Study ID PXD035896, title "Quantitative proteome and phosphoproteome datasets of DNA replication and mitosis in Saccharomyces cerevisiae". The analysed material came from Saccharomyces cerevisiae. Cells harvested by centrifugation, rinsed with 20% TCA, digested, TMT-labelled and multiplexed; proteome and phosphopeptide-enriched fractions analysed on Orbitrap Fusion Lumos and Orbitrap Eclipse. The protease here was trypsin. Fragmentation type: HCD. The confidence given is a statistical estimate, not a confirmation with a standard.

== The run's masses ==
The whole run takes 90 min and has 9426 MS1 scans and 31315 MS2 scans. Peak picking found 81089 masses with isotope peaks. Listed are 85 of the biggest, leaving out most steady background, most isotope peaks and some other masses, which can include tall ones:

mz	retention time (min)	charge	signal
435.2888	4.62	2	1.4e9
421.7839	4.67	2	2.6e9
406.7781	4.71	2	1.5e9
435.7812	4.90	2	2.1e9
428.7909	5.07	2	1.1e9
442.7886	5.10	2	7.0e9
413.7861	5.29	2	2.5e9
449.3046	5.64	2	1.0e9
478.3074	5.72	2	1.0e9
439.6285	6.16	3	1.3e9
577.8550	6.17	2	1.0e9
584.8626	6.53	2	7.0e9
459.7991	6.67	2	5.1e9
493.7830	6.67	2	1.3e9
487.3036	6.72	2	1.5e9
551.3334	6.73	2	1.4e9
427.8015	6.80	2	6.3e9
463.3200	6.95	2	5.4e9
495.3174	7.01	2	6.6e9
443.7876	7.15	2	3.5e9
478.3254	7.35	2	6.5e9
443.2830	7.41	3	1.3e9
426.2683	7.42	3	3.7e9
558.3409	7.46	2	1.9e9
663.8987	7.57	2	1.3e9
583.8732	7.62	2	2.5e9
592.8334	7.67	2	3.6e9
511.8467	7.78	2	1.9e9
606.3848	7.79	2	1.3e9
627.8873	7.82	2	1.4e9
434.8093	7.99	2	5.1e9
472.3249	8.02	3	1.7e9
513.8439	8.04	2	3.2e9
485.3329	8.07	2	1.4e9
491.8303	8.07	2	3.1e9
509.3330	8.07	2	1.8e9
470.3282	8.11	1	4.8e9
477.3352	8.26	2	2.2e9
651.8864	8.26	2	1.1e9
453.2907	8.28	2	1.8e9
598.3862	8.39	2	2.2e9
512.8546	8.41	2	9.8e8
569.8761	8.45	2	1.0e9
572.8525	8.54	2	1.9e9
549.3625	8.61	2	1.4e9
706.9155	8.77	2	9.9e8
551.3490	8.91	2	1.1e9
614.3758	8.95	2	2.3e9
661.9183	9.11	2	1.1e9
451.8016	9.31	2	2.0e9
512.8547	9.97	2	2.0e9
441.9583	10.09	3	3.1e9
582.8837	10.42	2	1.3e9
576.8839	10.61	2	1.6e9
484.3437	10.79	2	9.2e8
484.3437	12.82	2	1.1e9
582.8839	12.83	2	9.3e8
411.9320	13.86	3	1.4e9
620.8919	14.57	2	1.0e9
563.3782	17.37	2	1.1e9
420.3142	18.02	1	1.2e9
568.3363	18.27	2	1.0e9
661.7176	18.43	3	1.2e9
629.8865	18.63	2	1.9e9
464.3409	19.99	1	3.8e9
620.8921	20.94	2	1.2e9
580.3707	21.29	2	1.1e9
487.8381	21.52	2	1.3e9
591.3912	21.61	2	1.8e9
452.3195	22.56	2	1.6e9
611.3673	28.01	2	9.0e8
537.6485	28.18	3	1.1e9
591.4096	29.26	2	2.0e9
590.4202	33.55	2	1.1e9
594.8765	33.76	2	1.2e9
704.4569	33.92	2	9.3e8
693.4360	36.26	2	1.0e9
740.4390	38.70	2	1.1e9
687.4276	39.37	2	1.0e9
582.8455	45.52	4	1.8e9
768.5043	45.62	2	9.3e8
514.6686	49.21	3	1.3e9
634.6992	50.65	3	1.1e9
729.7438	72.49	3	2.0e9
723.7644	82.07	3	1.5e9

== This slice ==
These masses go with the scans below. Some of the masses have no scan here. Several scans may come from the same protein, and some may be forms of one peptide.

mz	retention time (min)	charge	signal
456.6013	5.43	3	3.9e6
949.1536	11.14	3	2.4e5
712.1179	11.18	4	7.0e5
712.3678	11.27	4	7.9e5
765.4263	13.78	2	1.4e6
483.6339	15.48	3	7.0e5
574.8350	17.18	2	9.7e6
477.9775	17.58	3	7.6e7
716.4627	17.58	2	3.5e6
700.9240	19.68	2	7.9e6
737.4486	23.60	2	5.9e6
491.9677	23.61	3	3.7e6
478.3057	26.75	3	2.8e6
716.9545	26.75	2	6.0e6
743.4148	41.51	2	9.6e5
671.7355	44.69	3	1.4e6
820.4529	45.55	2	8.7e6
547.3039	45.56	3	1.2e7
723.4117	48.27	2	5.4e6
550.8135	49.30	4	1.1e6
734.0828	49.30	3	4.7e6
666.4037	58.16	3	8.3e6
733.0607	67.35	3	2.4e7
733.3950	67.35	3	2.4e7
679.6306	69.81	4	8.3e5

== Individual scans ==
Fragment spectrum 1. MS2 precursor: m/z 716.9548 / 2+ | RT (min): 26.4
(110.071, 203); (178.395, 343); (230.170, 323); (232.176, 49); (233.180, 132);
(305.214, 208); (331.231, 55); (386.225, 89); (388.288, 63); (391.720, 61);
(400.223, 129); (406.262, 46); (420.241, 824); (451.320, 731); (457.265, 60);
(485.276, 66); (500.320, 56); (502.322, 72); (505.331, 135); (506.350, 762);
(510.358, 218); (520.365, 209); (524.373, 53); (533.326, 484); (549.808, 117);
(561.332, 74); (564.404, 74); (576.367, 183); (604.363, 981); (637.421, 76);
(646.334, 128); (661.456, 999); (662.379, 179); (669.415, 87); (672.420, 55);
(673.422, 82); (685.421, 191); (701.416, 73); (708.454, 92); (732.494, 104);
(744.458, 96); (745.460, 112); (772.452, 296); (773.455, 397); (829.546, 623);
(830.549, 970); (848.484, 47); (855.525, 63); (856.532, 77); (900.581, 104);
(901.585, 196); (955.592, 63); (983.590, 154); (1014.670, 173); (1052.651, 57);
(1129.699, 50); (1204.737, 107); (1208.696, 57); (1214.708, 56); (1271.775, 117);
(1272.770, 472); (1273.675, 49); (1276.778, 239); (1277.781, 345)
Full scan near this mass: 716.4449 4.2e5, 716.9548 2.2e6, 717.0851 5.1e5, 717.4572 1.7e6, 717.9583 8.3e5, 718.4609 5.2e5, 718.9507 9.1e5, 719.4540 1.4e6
Peak labels: y1+ = 451.320, y2+ = 564.404, y3+ = 661.456, y4+ = 732.494, y5+ = 829.546, y6+ = 900.581, b1+ = 420.241, b2+ = 533.326, b3+ = 604.363, b4+ = 701.416, b5+ = 772.452, a2+ = 505.331, a3+ = 576.367, a4+ = 673.422, a5+ = 744.458, intact tag = 305.214
Top hit: [TMTpro]-DLAPAPLK[TMTpro]
ID confidence: 0.99
Also possible: none close
Source protein: Transcription elongation factor S-II (DST1, P07273)

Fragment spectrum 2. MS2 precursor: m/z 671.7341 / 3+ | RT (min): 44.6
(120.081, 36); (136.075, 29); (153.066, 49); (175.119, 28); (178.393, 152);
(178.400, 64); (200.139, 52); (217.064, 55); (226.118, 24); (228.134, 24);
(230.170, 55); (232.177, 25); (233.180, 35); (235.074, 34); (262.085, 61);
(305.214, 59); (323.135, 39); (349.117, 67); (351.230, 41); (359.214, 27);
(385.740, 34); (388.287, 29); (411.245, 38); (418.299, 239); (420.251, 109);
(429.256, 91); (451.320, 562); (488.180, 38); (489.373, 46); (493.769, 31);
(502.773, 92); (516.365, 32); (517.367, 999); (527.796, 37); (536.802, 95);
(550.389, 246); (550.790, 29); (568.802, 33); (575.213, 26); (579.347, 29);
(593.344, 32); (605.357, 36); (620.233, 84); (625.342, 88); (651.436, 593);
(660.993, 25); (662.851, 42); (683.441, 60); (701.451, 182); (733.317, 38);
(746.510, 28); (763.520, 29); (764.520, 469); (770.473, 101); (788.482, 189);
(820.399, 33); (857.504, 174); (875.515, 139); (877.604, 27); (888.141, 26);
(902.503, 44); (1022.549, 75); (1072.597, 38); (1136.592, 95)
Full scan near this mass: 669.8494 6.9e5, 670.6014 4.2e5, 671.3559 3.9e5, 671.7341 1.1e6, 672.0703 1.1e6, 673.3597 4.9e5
Peak labels: y1+ = 451.320, y2+ = 550.389, y3+ = 651.436, y4+ = 764.520, y5+ = 877.604, b1+ = 418.299, b2+ = 517.367, b4+ = 701.451, b5+ = 788.482, b6+ = 875.515, b7+ = 1022.549, b8+ = 1136.592, y4-H2O+ = 746.510, b4-H2O+ = 683.441, b5-H2O+ = 770.473, b6-H2O+ = 857.504, b8-CH4SO+ = 1072.597, a2+ = 489.373, int NI-CO = 200.139, int SM[Oxidation]-H2O = 217.064, int NI = 228.134, int SM[Oxidation] = 235.074, int M[Oxidation]N = 262.085, int SM[Oxidation]N = 349.117, int PSSSM[Oxidation]N = 620.233, intact tag = 305.214
Top hit: [TMTpro]-LVPSSSM[Oxidation]NIITVK[TMTpro]
ID confidence: 0.99
Also possible: none close
Source protein: Factor-induced gene 1 protein (FIG1, P38224)

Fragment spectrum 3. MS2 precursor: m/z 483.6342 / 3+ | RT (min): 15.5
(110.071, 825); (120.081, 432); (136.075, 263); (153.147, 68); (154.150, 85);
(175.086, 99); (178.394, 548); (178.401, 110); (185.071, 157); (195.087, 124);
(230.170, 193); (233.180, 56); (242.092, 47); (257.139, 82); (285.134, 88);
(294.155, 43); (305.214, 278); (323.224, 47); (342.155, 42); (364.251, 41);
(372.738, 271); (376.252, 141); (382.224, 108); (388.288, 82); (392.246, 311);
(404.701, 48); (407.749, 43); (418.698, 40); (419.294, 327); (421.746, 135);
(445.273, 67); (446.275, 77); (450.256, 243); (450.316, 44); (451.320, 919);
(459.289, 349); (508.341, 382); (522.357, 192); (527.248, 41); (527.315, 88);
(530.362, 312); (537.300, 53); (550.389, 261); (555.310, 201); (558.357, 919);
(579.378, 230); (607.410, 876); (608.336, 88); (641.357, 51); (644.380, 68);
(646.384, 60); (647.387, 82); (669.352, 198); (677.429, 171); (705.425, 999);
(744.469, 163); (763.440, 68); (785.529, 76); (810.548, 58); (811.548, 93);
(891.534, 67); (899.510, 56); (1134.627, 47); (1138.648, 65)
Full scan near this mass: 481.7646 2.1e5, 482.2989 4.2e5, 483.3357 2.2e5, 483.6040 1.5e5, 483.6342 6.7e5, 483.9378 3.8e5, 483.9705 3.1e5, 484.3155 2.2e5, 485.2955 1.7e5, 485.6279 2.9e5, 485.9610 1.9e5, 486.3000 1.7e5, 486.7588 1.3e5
Peak labels: y1+ = 451.320, y2+ = 550.389, y3+ = 607.410, y4+ = 744.469, y4++ = 372.738, y5+ = 891.534, y5++ = 446.275, b2+ = 459.289, b3+ = 558.357, b4+ = 705.425, b5++ = 421.746, b6+ = 899.510, b6++ = 450.256, a3+ = 530.362, a4+ = 677.429, int HG = 195.087, int FH-CO = 257.139, int FH = 285.134, int HGV = 294.155, int FHG = 342.155, immonium H = 110.071, immonium F = 120.081, intact tag = 305.214
Top hit: [TMTpro]-PGVFHGVK[TMTpro]
ID confidence: 0.99
Also possible: none close
Source protein: Tryptophan synthase (TRP5, P00931)

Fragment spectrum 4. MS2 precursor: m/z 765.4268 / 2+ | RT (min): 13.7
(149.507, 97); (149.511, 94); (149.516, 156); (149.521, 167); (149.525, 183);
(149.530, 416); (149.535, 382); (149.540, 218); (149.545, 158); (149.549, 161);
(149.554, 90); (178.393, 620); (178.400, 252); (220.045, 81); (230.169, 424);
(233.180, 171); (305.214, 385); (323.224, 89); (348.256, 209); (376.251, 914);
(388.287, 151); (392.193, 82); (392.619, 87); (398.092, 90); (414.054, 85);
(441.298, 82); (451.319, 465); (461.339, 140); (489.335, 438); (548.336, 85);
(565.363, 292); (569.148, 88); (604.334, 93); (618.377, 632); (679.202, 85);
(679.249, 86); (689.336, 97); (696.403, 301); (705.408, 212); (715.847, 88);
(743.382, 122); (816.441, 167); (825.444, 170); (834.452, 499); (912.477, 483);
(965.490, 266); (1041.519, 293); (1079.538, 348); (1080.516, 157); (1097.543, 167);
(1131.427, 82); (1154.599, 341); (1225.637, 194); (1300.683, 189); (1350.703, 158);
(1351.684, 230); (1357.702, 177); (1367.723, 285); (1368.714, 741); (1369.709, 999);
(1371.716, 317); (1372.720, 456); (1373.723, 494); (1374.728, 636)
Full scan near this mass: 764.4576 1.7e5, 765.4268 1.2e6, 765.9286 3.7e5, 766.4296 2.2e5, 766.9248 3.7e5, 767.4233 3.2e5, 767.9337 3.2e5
Peak labels: y1+ = 451.319, y2+ = 565.363, y3+ = 696.403, y4+ = 825.444, y5+ = 912.477, y6+ = 1041.519, y7+ = 1154.599, b1+ = 376.251, b2+ = 489.335, b3+ = 618.377, b4+ = 705.408, b5+ = 834.452, b6+ = 965.490, b7+ = 1079.538, y2-NH3+ = 548.336, b5-H2O+ = 816.441, a1+ = 348.256, a2+ = 461.339, intact tag = 305.214
Top hit: [TMTpro]-AIESEMNK[TMTpro]
ID confidence: 0.99
Also possible: none close
Source protein: Transcription elongation factor S-II (DST1, P07273)

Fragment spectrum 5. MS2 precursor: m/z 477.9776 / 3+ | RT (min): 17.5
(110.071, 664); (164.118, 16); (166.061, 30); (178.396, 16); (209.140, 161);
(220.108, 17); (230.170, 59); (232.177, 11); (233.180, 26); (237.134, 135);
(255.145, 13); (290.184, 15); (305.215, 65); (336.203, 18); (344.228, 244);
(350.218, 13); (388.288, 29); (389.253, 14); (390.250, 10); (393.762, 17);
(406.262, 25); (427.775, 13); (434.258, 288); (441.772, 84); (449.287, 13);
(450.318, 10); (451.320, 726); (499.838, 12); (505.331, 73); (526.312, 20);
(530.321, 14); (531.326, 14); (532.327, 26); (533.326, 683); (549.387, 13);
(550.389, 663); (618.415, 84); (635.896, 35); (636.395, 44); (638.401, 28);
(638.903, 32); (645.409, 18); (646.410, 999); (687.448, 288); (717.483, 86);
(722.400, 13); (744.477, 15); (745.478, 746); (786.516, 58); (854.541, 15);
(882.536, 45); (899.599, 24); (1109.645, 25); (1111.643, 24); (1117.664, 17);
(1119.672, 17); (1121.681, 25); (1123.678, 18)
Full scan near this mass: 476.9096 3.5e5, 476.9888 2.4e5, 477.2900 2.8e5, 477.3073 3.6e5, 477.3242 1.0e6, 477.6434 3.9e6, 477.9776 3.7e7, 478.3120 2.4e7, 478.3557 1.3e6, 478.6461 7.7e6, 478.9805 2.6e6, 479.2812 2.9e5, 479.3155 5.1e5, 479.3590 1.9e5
Peak labels: y1+ = 451.320, y2+ = 550.389, y3+ = 687.448, y3++ = 344.228, y4+ = 786.516, y4++ = 393.762, y5+ = 899.599, y6++ = 499.838, b1+ = 434.258, b2+ = 533.326, b3+ = 646.410, b4+ = 745.478, b5+ = 882.536, b5++ = 441.772, a1+ = 406.262, a2+ = 505.331, a3+ = 618.415, a4+ = 717.483, a5+ = 854.541, int VH-CO = 209.140, int VH = 237.134, int VHV = 336.203, int LVH = 350.218, int VLVH = 449.287, immonium H = 110.071, intact tag = 305.215
Top hit: [TMTpro]-EVLVHVK[TMTpro]
ID confidence: 0.99
Also possible: none close
Source protein: Transcription elongation factor S-II (DST1, P07273)

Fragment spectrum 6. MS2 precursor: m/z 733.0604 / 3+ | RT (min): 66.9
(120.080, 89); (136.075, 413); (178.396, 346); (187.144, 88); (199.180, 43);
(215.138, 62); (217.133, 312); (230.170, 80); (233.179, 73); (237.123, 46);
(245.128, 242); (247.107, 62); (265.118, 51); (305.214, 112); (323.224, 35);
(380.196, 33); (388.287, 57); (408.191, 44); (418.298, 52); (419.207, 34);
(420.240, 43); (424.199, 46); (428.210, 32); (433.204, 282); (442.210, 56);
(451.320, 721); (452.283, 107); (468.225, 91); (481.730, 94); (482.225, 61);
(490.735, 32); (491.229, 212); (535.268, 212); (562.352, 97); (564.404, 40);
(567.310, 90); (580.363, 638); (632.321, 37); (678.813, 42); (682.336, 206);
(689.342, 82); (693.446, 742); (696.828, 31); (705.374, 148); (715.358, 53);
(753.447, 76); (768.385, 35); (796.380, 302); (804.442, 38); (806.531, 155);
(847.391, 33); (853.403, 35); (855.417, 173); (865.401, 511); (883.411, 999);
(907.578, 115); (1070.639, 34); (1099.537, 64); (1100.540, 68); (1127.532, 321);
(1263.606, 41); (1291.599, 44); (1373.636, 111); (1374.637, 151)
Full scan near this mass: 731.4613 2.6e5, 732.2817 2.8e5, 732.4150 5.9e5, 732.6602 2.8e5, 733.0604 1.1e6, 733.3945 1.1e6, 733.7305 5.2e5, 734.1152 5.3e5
Peak labels: y1+ = 451.320, y2+ = 580.363, y3+ = 693.446, y4+ = 806.531, y5+ = 907.578, y6+ = 1070.639, b1+ = 452.283, b2+ = 567.310, b3+ = 682.336, b4+ = 796.380, b5+ = 883.411, b7+ = 1127.532, y2-H2O+ = 562.352, b5-H2O+ = 865.401, b9-H2O+ = 1373.636, a4+ = 768.385, a5+ = 855.417, a7+ = 1099.537, int TI-CO = 187.144, int TI = 215.138, int PF-CO = 217.133, int YT-CO = 237.123, int PF = 245.128, int YT-H2O = 247.107, int YT = 265.118, int PFY = 408.191, immonium F = 120.080, immonium Y = 136.075, intact tag = 305.214, a7+ isotope = 1100.540, b9-H2O+ isotope = 1374.637
Top hit: [TMTpro]-FDDNSPFYTIIEK[TMTpro]
ID confidence: 0.99
Also possible: none close
Source protein: Factor-induced gene 1 protein (FIG1, P38224)

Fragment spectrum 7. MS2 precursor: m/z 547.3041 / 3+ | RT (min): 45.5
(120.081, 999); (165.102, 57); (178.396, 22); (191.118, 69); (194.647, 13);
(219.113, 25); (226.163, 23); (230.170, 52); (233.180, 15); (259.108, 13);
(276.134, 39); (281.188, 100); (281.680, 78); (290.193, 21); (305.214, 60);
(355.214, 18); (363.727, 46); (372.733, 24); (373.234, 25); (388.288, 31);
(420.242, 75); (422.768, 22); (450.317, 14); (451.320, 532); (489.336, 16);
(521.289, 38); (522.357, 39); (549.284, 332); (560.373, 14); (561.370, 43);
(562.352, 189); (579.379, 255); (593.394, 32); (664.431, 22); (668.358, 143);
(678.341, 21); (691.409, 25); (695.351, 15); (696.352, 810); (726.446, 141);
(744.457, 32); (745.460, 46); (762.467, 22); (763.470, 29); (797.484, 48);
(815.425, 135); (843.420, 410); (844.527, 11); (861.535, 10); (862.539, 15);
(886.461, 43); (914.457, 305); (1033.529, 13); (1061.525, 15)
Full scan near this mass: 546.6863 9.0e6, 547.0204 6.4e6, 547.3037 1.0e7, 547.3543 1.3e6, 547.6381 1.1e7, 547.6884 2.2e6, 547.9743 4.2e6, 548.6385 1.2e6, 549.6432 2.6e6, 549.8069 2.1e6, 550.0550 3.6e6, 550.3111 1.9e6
Peak labels: y1+ = 451.320, y1++ = 226.163, y2+ = 579.379, y2++ = 290.193, y3+ = 726.446, y3++ = 363.727, y4+ = 797.484, b1+ = 420.242, b2+ = 549.284, b3+ = 696.352, b4+ = 843.420, b5+ = 914.457, b6+ = 1061.525, y2-H2O+ = 561.370, y2-NH3+ = 562.352, y2-NH3++ = 281.680, y3-NH3++ = 355.214, b3-H2O+ = 678.341, a2+ = 521.289, a3+ = 668.358, a4+ = 815.425, a5+ = 886.461, a6+ = 1033.529, int FA-CO = 191.118, int FA = 219.113, int FQ = 276.134, immonium F = 120.081, intact tag = 305.214
Top hit: [TMTpro]-DEFFAFQK[TMTpro]
ID confidence: 0.99
Also possible: none close
Source protein: Tryptophan synthase (TRP5, P00931)

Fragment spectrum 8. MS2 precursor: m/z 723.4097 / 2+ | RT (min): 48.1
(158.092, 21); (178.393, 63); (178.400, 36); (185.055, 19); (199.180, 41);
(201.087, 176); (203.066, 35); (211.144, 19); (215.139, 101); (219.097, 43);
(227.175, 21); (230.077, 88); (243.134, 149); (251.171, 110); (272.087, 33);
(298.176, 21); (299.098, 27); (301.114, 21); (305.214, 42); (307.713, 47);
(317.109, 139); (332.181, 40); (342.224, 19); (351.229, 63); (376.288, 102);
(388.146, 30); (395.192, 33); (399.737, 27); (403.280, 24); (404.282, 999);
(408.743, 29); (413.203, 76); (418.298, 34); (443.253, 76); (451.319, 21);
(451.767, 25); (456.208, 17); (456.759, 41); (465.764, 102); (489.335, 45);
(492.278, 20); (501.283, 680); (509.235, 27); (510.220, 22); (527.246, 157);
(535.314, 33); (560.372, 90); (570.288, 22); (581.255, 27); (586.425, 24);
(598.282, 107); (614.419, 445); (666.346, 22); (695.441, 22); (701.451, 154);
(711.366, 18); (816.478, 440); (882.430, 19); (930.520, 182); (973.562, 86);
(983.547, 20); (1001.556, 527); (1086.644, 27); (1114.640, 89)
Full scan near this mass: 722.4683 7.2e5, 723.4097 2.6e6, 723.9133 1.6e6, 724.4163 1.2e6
Peak labels: y2+ = 219.097, y3+ = 332.181, b1+ = 404.282, b3+ = 614.419, b4+ = 701.451, b5+ = 816.478, b6+ = 930.520, b7+ = 1001.556, b8+ = 1114.640, y2-H2O+ = 201.087, b7-H2O+ = 983.547, a1+ = 376.288, a3+ = 586.425, a7+ = 973.562, a8+ = 1086.644, int SD-H2O = 185.055, int II-CO = 199.180, int SD = 203.066, int PL = 211.144, int IE-CO = 215.139, int II = 227.175, int DN = 230.077, int IE = 243.134, int PLS = 298.176, int SDN-H2O = 299.098, int DNA = 301.114, int SDN = 317.109, int SDNA = 388.146, int PLSD = 413.203, int PLSDN = 527.246, int PLSDNA = 598.282, intact tag = 305.214
Top hit: [TMTpro]-VPLSDNAIIEA
ID confidence: 0.99
Also possible: none close
Source protein: Large ribosomal subunit protein uL30A (RPL7A, P05737) (or a close relative)

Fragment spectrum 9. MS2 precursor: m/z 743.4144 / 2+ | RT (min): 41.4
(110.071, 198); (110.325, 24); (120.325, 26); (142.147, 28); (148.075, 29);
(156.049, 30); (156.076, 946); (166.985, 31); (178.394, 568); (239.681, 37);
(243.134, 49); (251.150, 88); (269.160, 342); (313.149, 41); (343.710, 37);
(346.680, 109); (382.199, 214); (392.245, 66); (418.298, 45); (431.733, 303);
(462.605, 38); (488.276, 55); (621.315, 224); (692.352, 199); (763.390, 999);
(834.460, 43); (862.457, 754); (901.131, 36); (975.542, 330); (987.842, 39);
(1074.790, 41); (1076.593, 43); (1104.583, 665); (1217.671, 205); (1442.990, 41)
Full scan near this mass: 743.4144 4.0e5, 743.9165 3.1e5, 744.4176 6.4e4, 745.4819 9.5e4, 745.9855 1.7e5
Peak labels: y1+ = 156.076, y2+ = 269.160, b1+ = 392.245, b3+ = 621.315, b4+ = 692.352, b5+ = 763.390, b6+ = 862.457, b7+ = 975.542, b8+ = 1104.583, b9+ = 1217.671, y2-H2O+ = 251.150, b2-H2O+ = 488.276, a6+ = 834.460, a8+ = 1076.593, int LE = 243.134, immonium H = 110.071
Top hit: [TMTpro]-SNDAAVLEILH
ID confidence: 0.99
Also possible: none close
Source protein: Transcription elongation factor S-II (DST1, P07273)

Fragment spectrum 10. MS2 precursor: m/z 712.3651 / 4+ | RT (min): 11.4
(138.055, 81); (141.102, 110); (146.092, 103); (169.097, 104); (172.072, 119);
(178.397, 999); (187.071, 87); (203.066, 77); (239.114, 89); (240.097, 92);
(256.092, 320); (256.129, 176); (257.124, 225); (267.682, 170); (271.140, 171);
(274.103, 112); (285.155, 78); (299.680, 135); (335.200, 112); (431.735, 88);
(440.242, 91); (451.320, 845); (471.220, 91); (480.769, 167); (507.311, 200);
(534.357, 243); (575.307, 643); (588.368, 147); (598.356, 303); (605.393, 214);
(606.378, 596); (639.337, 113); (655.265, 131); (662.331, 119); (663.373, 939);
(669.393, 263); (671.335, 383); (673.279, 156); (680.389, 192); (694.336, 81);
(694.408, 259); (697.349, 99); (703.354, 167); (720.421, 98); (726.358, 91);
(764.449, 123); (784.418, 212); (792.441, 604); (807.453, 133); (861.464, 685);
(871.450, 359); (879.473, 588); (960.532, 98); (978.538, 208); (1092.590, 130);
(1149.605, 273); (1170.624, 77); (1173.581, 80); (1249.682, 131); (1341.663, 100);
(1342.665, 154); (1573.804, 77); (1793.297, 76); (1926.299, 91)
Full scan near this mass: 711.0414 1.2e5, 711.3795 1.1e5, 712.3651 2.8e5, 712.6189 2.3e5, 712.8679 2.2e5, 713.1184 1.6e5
Peak labels: y1+ = 451.320, y2+ = 598.356, y2++ = 299.680, y3+ = 669.393, y3++ = 335.200, y4+ = 784.418, y5+ = 871.450, y8+ = 1173.581, y10+ = 1341.663, y10++ = 671.335, b2+ = 507.311, b3+ = 606.378, b5+ = 792.441, b6+ = 879.473, b7+ = 978.538, b8+ = 1092.590, b9+ = 1149.605, y2-CH4SO+ = 534.357, y2-CH4SO++ = 267.682, y3-CH4SO+ = 605.393, y4-CH4SO+ = 720.421, y5-CH4SO+ = 807.453, y10-CH4SO++ = 639.337, y10-H2O++ = 662.331, b3-H2O+ = 588.368, b6-H2O+ = 861.464, b7-H2O+ = 960.532, a5+ = 764.449, int PA-CO = 141.102, int PA = 169.097, int NG = 172.072, int GE = 187.071, int SD = 203.066, int GES-H2O = 256.092, int PAS = 256.129, int VNG = 271.140, int GES = 274.103, int GVQ = 285.155, int PASSQ = 471.220, y10+ isotope = 1342.665
Top hit: [TMTpro]-TTVGESVNGVQQ[Deamidated]PASSQSDAM[Oxidation]K[TMTpro]
ID confidence: 0.35
Also possible: [TMTpro]-TTVGESVNGVQ[Deamidated]QPASSQSDAM[Oxidation]K[TMTpro], 0.30; [TMTpro]-TTVGESVNGVQQPASSQSDAM[Oxidation]K[TMTpro] as its M+1 isotope, 0.25
A deamidated peptide is hard to tell from a heavier isotope of the unmodified one.
Source protein: Transcription elongation factor S-II (DST1, P07273)

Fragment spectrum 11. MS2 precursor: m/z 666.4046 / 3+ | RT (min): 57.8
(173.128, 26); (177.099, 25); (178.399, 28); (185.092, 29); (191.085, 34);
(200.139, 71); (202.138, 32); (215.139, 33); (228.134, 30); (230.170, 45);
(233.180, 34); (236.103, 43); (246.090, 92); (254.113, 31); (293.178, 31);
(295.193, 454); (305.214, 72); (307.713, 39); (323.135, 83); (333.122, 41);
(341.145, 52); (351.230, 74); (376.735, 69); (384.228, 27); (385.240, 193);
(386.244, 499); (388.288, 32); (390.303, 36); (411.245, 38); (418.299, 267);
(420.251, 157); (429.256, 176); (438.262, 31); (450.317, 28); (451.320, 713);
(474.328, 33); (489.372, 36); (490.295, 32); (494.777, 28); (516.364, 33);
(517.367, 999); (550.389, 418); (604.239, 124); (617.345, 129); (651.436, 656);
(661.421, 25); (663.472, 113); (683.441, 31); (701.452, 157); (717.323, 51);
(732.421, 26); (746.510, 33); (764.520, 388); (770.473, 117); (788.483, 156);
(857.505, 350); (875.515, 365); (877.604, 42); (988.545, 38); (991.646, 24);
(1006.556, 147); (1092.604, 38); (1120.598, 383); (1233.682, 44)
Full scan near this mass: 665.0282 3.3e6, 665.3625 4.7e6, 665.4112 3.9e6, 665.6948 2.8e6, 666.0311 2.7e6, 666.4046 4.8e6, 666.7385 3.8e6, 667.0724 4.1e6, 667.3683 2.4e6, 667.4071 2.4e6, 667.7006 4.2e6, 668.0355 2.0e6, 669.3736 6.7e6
Against scan 2, the neutral mass is about 15.99 Da lighter. Shared peaks include that scan's b4+, b5+, b6+, y1+, y2+, y3+, y4+ and y5+. Moved by the same mass: that scan's b7+ to 1006.556, b8+ to 1120.598.
Peak labels: y1+ = 451.320, y2+ = 550.389, y3+ = 651.436, y4+ = 764.520, y5+ = 877.604, y6+ = 991.646, b1+ = 418.299, b2+ = 517.367, b4+ = 701.452, b5+ = 788.483, b6+ = 875.515, b7+ = 1006.556, b8+ = 1120.598, b9+ = 1233.682, y4-H2O+ = 746.510, b4-H2O+ = 683.441, b5-H2O+ = 770.473, b6-H2O+ = 857.505, b7-H2O+ = 988.545, a1+ = 390.303, a2+ = 489.372, a8+ = 1092.604, int PS = 185.092, int NI-CO = 200.139, int IT = 215.139, int NI = 228.134, int MN = 246.090, int SMN = 333.122, int PSSSMN = 604.239, intact tag = 305.214
Top hit: [TMTpro]-LVPSSSMNIITVK[TMTpro]
ID confidence: 0.99
Also possible: none close
Source protein: Factor-induced gene 1 protein (FIG1, P38224)

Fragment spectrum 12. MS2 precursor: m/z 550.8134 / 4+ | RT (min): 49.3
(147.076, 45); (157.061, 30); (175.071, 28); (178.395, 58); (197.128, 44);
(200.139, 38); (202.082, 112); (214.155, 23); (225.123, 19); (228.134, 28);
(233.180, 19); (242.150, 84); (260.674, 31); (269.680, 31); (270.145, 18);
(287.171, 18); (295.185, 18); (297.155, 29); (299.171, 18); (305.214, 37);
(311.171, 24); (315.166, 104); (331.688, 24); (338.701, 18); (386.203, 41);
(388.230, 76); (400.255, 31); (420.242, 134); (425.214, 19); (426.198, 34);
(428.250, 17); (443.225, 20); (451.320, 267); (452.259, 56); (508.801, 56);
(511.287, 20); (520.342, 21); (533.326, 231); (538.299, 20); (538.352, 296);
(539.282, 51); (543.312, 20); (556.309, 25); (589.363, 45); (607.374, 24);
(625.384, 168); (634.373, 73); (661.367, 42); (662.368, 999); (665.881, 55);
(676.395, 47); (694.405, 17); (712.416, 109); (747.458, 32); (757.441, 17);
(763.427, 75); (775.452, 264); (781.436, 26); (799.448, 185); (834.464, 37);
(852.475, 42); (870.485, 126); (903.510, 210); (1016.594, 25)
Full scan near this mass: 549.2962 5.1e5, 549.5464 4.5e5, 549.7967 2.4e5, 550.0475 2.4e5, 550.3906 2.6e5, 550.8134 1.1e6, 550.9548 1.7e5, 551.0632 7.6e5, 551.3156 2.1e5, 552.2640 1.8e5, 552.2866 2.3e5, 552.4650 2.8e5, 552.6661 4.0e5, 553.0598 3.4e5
Peak labels: y1+ = 451.320, y2+ = 538.352, y2++ = 269.680, y3+ = 625.384, y4+ = 712.416, y5+ = 799.448, y6+ = 870.485, y13++ = 834.464, b1+ = 420.242, b2+ = 533.326, b3+ = 662.368, b4+ = 775.452, b5+ = 903.510, b6+ = 1016.594, y2-H2O+ = 520.342, y2-H2O++ = 260.674, y3-H2O+ = 607.374, y4-H2O+ = 694.405, y5-H2O+ = 781.436, y6-H2O+ = 852.475, b4-H2O+ = 757.441, a3+ = 634.373, a4+ = 747.458, int SS-CO = 147.076, int SS-H2O = 157.061, int SS = 175.071, int NI-CO = 200.139, int SN = 202.082, int IQ-CO = 214.155, int NI = 228.134, int IQ = 242.150, int LSN-H2O = 297.155, int NIA = 299.171, int LSN = 315.166, int SNIA = 386.203, int LSNI = 428.250, int QLSN = 443.225, intact tag = 305.214
Top hit: [TMTpro]-DLEIQLSNIASSSSK[TMTpro]
ID confidence: 0.99
Also possible: none close
Source protein: Factor-induced gene 1 protein (FIG1, P38224)

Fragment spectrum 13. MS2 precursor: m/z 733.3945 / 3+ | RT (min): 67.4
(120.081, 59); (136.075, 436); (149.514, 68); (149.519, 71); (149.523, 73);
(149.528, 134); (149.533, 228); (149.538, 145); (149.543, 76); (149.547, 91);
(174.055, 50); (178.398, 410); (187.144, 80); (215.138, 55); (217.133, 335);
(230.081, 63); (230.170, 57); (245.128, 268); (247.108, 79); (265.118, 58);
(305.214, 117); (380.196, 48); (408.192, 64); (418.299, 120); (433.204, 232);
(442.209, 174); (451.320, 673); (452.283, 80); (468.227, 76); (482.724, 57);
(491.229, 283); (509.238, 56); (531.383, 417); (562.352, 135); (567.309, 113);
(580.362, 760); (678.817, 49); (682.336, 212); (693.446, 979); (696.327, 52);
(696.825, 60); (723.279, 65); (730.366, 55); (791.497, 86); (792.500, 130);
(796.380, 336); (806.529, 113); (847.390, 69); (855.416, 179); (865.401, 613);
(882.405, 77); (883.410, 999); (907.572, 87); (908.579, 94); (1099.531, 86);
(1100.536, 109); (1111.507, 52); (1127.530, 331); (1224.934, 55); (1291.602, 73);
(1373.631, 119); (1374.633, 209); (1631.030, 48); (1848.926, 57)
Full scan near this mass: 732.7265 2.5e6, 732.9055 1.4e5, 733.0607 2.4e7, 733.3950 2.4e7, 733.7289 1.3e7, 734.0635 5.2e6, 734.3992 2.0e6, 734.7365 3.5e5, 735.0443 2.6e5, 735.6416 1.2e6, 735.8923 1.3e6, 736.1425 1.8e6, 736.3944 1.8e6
Peak labels: y1+ = 451.320, y2+ = 580.362, y3+ = 693.446, y4+ = 806.529, y5+ = 907.572, b1+ = 452.283, b2+ = 567.309, b3+ = 682.336, b4+ = 796.380, b5+ = 883.410, b7+ = 1127.530, y2-H2O+ = 562.352, b5-H2O+ = 865.401, b9-H2O+ = 1373.631, a5+ = 855.416, a7+ = 1099.531, int TI-CO = 187.144, int TI = 215.138, int PF-CO = 217.133, int PF = 245.128, int YT-H2O = 247.108, int YT = 265.118, int PFY = 408.192, int PFYT = 509.238, immonium F = 120.081, immonium Y = 136.075, intact tag = 305.214, y5+ isotope = 908.579, a7+ isotope = 1100.536, b9-H2O+ isotope = 1374.633
Top hit: [TMTpro]-FDDNSPFYTIIEK[TMTpro] as its M+1 isotope
ID confidence: 0.99
Also possible: none close
Source protein: Factor-induced gene 1 protein (FIG1, P38224)

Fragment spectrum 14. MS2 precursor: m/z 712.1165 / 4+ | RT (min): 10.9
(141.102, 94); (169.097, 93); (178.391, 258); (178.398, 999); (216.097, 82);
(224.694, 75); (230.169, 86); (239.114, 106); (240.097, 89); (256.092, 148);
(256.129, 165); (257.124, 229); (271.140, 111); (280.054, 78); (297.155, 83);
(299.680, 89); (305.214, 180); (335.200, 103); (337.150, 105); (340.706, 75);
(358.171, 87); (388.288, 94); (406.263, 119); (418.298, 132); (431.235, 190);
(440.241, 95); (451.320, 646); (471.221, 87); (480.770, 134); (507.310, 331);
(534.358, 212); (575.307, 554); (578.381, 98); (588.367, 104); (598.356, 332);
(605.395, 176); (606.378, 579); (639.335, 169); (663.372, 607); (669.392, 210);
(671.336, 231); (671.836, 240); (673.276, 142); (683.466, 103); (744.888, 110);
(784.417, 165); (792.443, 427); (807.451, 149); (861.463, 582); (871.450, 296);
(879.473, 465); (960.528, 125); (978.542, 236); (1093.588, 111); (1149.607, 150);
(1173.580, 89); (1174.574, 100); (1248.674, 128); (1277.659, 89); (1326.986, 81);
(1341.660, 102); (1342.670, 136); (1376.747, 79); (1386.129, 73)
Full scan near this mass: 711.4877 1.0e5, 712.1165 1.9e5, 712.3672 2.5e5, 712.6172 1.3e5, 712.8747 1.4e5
Peak labels: y1+ = 451.320, y2+ = 598.356, y2++ = 299.680, y3+ = 669.392, y3++ = 335.200, y4+ = 784.417, y5+ = 871.450, y8+ = 1173.580, y10+ = 1341.660, y10++ = 671.336, b1+ = 406.263, b2+ = 507.310, b3+ = 606.378, b5+ = 792.443, b6+ = 879.473, b7+ = 978.542, b9+ = 1149.607, b10+ = 1248.674, y2-CH4SO+ = 534.358, y3-CH4SO+ = 605.395, y5-CH4SO+ = 807.451, y10-CH4SO+ = 1277.659, y10-CH4SO++ = 639.335, b3-H2O+ = 588.367, b6-H2O+ = 861.463, b7-H2O+ = 960.528, a3+ = 578.381, int PA-CO = 141.102, int PA = 169.097, int SQ = 216.097, int PAS = 256.129, int QQ = 257.124, int VNG = 271.140, int QPA = 297.155, int SVNG = 358.171, int PASSQ = 471.221, intact tag = 305.214, y10++ isotope = 671.836, y8+ isotope = 1174.574, y10+ isotope = 1342.670
Top hit: [TMTpro]-TTVGESVNGVQQPASSQSDAM[Oxidation]K[TMTpro]
ID confidence: 0.99
Also possible: none close
Source protein: Transcription elongation factor S-II (DST1, P07273)

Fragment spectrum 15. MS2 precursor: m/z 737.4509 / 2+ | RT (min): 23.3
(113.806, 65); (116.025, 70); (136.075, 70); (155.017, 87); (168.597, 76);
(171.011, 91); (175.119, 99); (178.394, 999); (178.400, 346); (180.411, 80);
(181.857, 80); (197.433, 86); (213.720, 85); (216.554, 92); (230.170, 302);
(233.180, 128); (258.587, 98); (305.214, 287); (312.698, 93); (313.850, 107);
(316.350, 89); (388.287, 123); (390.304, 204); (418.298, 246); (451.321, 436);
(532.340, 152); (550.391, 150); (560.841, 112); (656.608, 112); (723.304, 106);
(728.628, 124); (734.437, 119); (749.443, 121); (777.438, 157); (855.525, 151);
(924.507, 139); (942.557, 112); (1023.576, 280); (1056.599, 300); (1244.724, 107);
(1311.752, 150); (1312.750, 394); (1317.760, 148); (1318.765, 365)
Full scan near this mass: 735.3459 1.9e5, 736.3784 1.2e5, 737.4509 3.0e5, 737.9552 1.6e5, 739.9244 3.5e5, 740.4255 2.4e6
Peak labels: y1+ = 451.321, y2+ = 550.391, y5+ = 855.525, y6+ = 942.557, y7+ = 1056.599, b1+ = 418.298, b2+ = 532.340, b5+ = 777.438, b6+ = 924.507, b7+ = 1023.576, a1+ = 390.304, a5+ = 749.443, intact tag = 305.214
Top hit: [TMTpro]-INSGTFVK[TMTpro]
ID confidence: 0.99
Also possible: none close
Source protein: Large ribosomal subunit protein uL30A (RPL7A, P05737) (or a close relative)

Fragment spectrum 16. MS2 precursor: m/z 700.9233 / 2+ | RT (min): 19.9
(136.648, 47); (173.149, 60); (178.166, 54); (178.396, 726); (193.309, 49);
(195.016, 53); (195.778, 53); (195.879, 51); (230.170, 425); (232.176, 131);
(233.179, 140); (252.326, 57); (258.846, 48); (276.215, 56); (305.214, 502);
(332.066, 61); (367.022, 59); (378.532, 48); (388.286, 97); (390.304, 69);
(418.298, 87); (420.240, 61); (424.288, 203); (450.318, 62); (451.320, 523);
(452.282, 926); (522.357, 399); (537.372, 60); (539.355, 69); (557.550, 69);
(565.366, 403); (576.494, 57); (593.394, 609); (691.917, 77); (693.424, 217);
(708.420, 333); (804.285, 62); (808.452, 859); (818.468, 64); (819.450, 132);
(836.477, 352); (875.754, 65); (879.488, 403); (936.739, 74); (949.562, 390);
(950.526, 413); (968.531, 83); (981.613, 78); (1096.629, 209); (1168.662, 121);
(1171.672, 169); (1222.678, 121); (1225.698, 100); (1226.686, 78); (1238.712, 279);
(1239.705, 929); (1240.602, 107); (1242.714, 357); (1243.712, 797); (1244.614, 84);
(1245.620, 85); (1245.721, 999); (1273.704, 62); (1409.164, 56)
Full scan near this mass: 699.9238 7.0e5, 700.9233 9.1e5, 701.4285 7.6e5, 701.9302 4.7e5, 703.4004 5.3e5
Peak labels: y1+ = 451.320, y2+ = 522.357, y3+ = 593.394, y4+ = 708.420, y5+ = 836.477, y6+ = 949.562, b1+ = 452.282, b2+ = 565.366, b3+ = 693.424, b4+ = 808.452, b5+ = 879.488, b6+ = 950.526, y5-H2O+ = 818.468, y5-NH3+ = 819.450, a1+ = 424.288, a2+ = 537.372, precursor-H2O++ = 691.917, intact tag = 305.214
Top hit: [TMTpro]-FIQDAAK[TMTpro]
ID confidence: 0.99
Also possible: none close
Source protein: Tryptophan synthase (TRP5, P00931)

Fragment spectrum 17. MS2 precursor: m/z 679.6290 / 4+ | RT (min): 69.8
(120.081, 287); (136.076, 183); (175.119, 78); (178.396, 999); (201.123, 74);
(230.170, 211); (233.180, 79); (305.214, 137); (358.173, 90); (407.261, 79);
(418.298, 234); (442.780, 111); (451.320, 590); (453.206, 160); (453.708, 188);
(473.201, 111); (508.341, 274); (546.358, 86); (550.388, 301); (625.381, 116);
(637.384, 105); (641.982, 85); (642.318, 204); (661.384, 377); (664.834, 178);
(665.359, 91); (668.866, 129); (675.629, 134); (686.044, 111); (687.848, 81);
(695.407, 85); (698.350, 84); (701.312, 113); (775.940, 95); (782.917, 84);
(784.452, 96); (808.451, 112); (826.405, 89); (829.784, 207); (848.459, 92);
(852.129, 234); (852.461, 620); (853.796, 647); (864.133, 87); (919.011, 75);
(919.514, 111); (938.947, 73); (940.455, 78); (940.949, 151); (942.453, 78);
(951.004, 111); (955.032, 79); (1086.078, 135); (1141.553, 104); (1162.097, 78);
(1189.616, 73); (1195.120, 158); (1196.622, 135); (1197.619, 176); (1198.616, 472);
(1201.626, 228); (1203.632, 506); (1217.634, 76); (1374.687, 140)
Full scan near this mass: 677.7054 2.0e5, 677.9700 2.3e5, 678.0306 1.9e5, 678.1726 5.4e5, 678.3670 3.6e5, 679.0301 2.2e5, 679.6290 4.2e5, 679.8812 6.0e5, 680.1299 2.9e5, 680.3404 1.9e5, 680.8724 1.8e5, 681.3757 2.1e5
Peak labels: no assignments
Top hit: no peptide assigned

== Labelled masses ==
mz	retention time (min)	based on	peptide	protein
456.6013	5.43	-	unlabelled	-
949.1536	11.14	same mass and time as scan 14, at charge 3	[TMTpro]-TTVGESVNGVQQPASSQSDAM[Oxidation]K[TMTpro]	DST1
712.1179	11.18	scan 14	[TMTpro]-TTVGESVNGVQQPASSQSDAM[Oxidation]K[TMTpro]	DST1
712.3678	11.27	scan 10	[TMTpro]-TTVGESVNGVQQ[Deamidated]PASSQSDAM[Oxidation]K[TMTpro] (uncertain)	DST1
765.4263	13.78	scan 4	[TMTpro]-AIESEMNK[TMTpro]	DST1
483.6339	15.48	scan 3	[TMTpro]-PGVFHGVK[TMTpro]	TRP5
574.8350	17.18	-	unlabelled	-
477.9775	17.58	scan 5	[TMTpro]-EVLVHVK[TMTpro]	DST1
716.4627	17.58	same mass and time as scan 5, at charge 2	[TMTpro]-EVLVHVK[TMTpro]	DST1
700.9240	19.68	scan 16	[TMTpro]-FIQDAAK[TMTpro]	TRP5
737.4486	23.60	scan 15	[TMTpro]-INSGTFVK[TMTpro]	RPL7A (or a close relative)
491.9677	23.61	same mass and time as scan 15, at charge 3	[TMTpro]-INSGTFVK[TMTpro]	RPL7A (or a close relative)
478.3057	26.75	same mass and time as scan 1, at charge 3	[TMTpro]-DLAPAPLK[TMTpro]	DST1
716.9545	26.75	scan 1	[TMTpro]-DLAPAPLK[TMTpro]	DST1
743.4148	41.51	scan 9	[TMTpro]-SNDAAVLEILH	DST1
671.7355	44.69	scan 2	[TMTpro]-LVPSSSM[Oxidation]NIITVK[TMTpro]	FIG1
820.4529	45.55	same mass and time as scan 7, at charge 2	[TMTpro]-DEFFAFQK[TMTpro]	TRP5
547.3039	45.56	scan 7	[TMTpro]-DEFFAFQK[TMTpro]	TRP5
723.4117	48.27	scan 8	[TMTpro]-VPLSDNAIIEA	RPL7A (or a close relative)
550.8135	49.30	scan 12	[TMTpro]-DLEIQLSNIASSSSK[TMTpro]	FIG1
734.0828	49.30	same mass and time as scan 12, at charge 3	[TMTpro]-DLEIQLSNIASSSSK[TMTpro]	FIG1
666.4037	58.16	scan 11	[TMTpro]-LVPSSSMNIITVK[TMTpro]	FIG1
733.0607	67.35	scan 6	[TMTpro]-FDDNSPFYTIIEK[TMTpro]	FIG1
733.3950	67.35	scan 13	[TMTpro]-FDDNSPFYTIIEK[TMTpro] as its M+1 isotope	FIG1
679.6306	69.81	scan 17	unlabelled	-

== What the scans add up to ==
- Scans 1, 4, 5, 9, 10 and 14: 5 peptides of Transcription elongation factor S-II (DST1, P07273). These scans cover residues 5-11, 18-28, 101-122, 177-184 and 235-242 of its 309 residues.
- Scans 2, 6, 11, 12 and 13: 3 peptides of Factor-induced gene 1 protein (FIG1, P38224). These scans cover residues 52-64, 124-138 and 224-236 of its 298 residues.
- Scans 3, 7 and 16: 3 peptides of Tryptophan synthase (TRP5, P00931). These scans cover residues 115-121, 273-280 and 574-581 of its 707 residues.
- Scans 8 and 15: 2 peptides of Large ribosomal subunit protein uL30A (RPL7A, P05737). These scans cover residues 111-118 and 161-171 of its 244 residues. Each could also come from a close relative.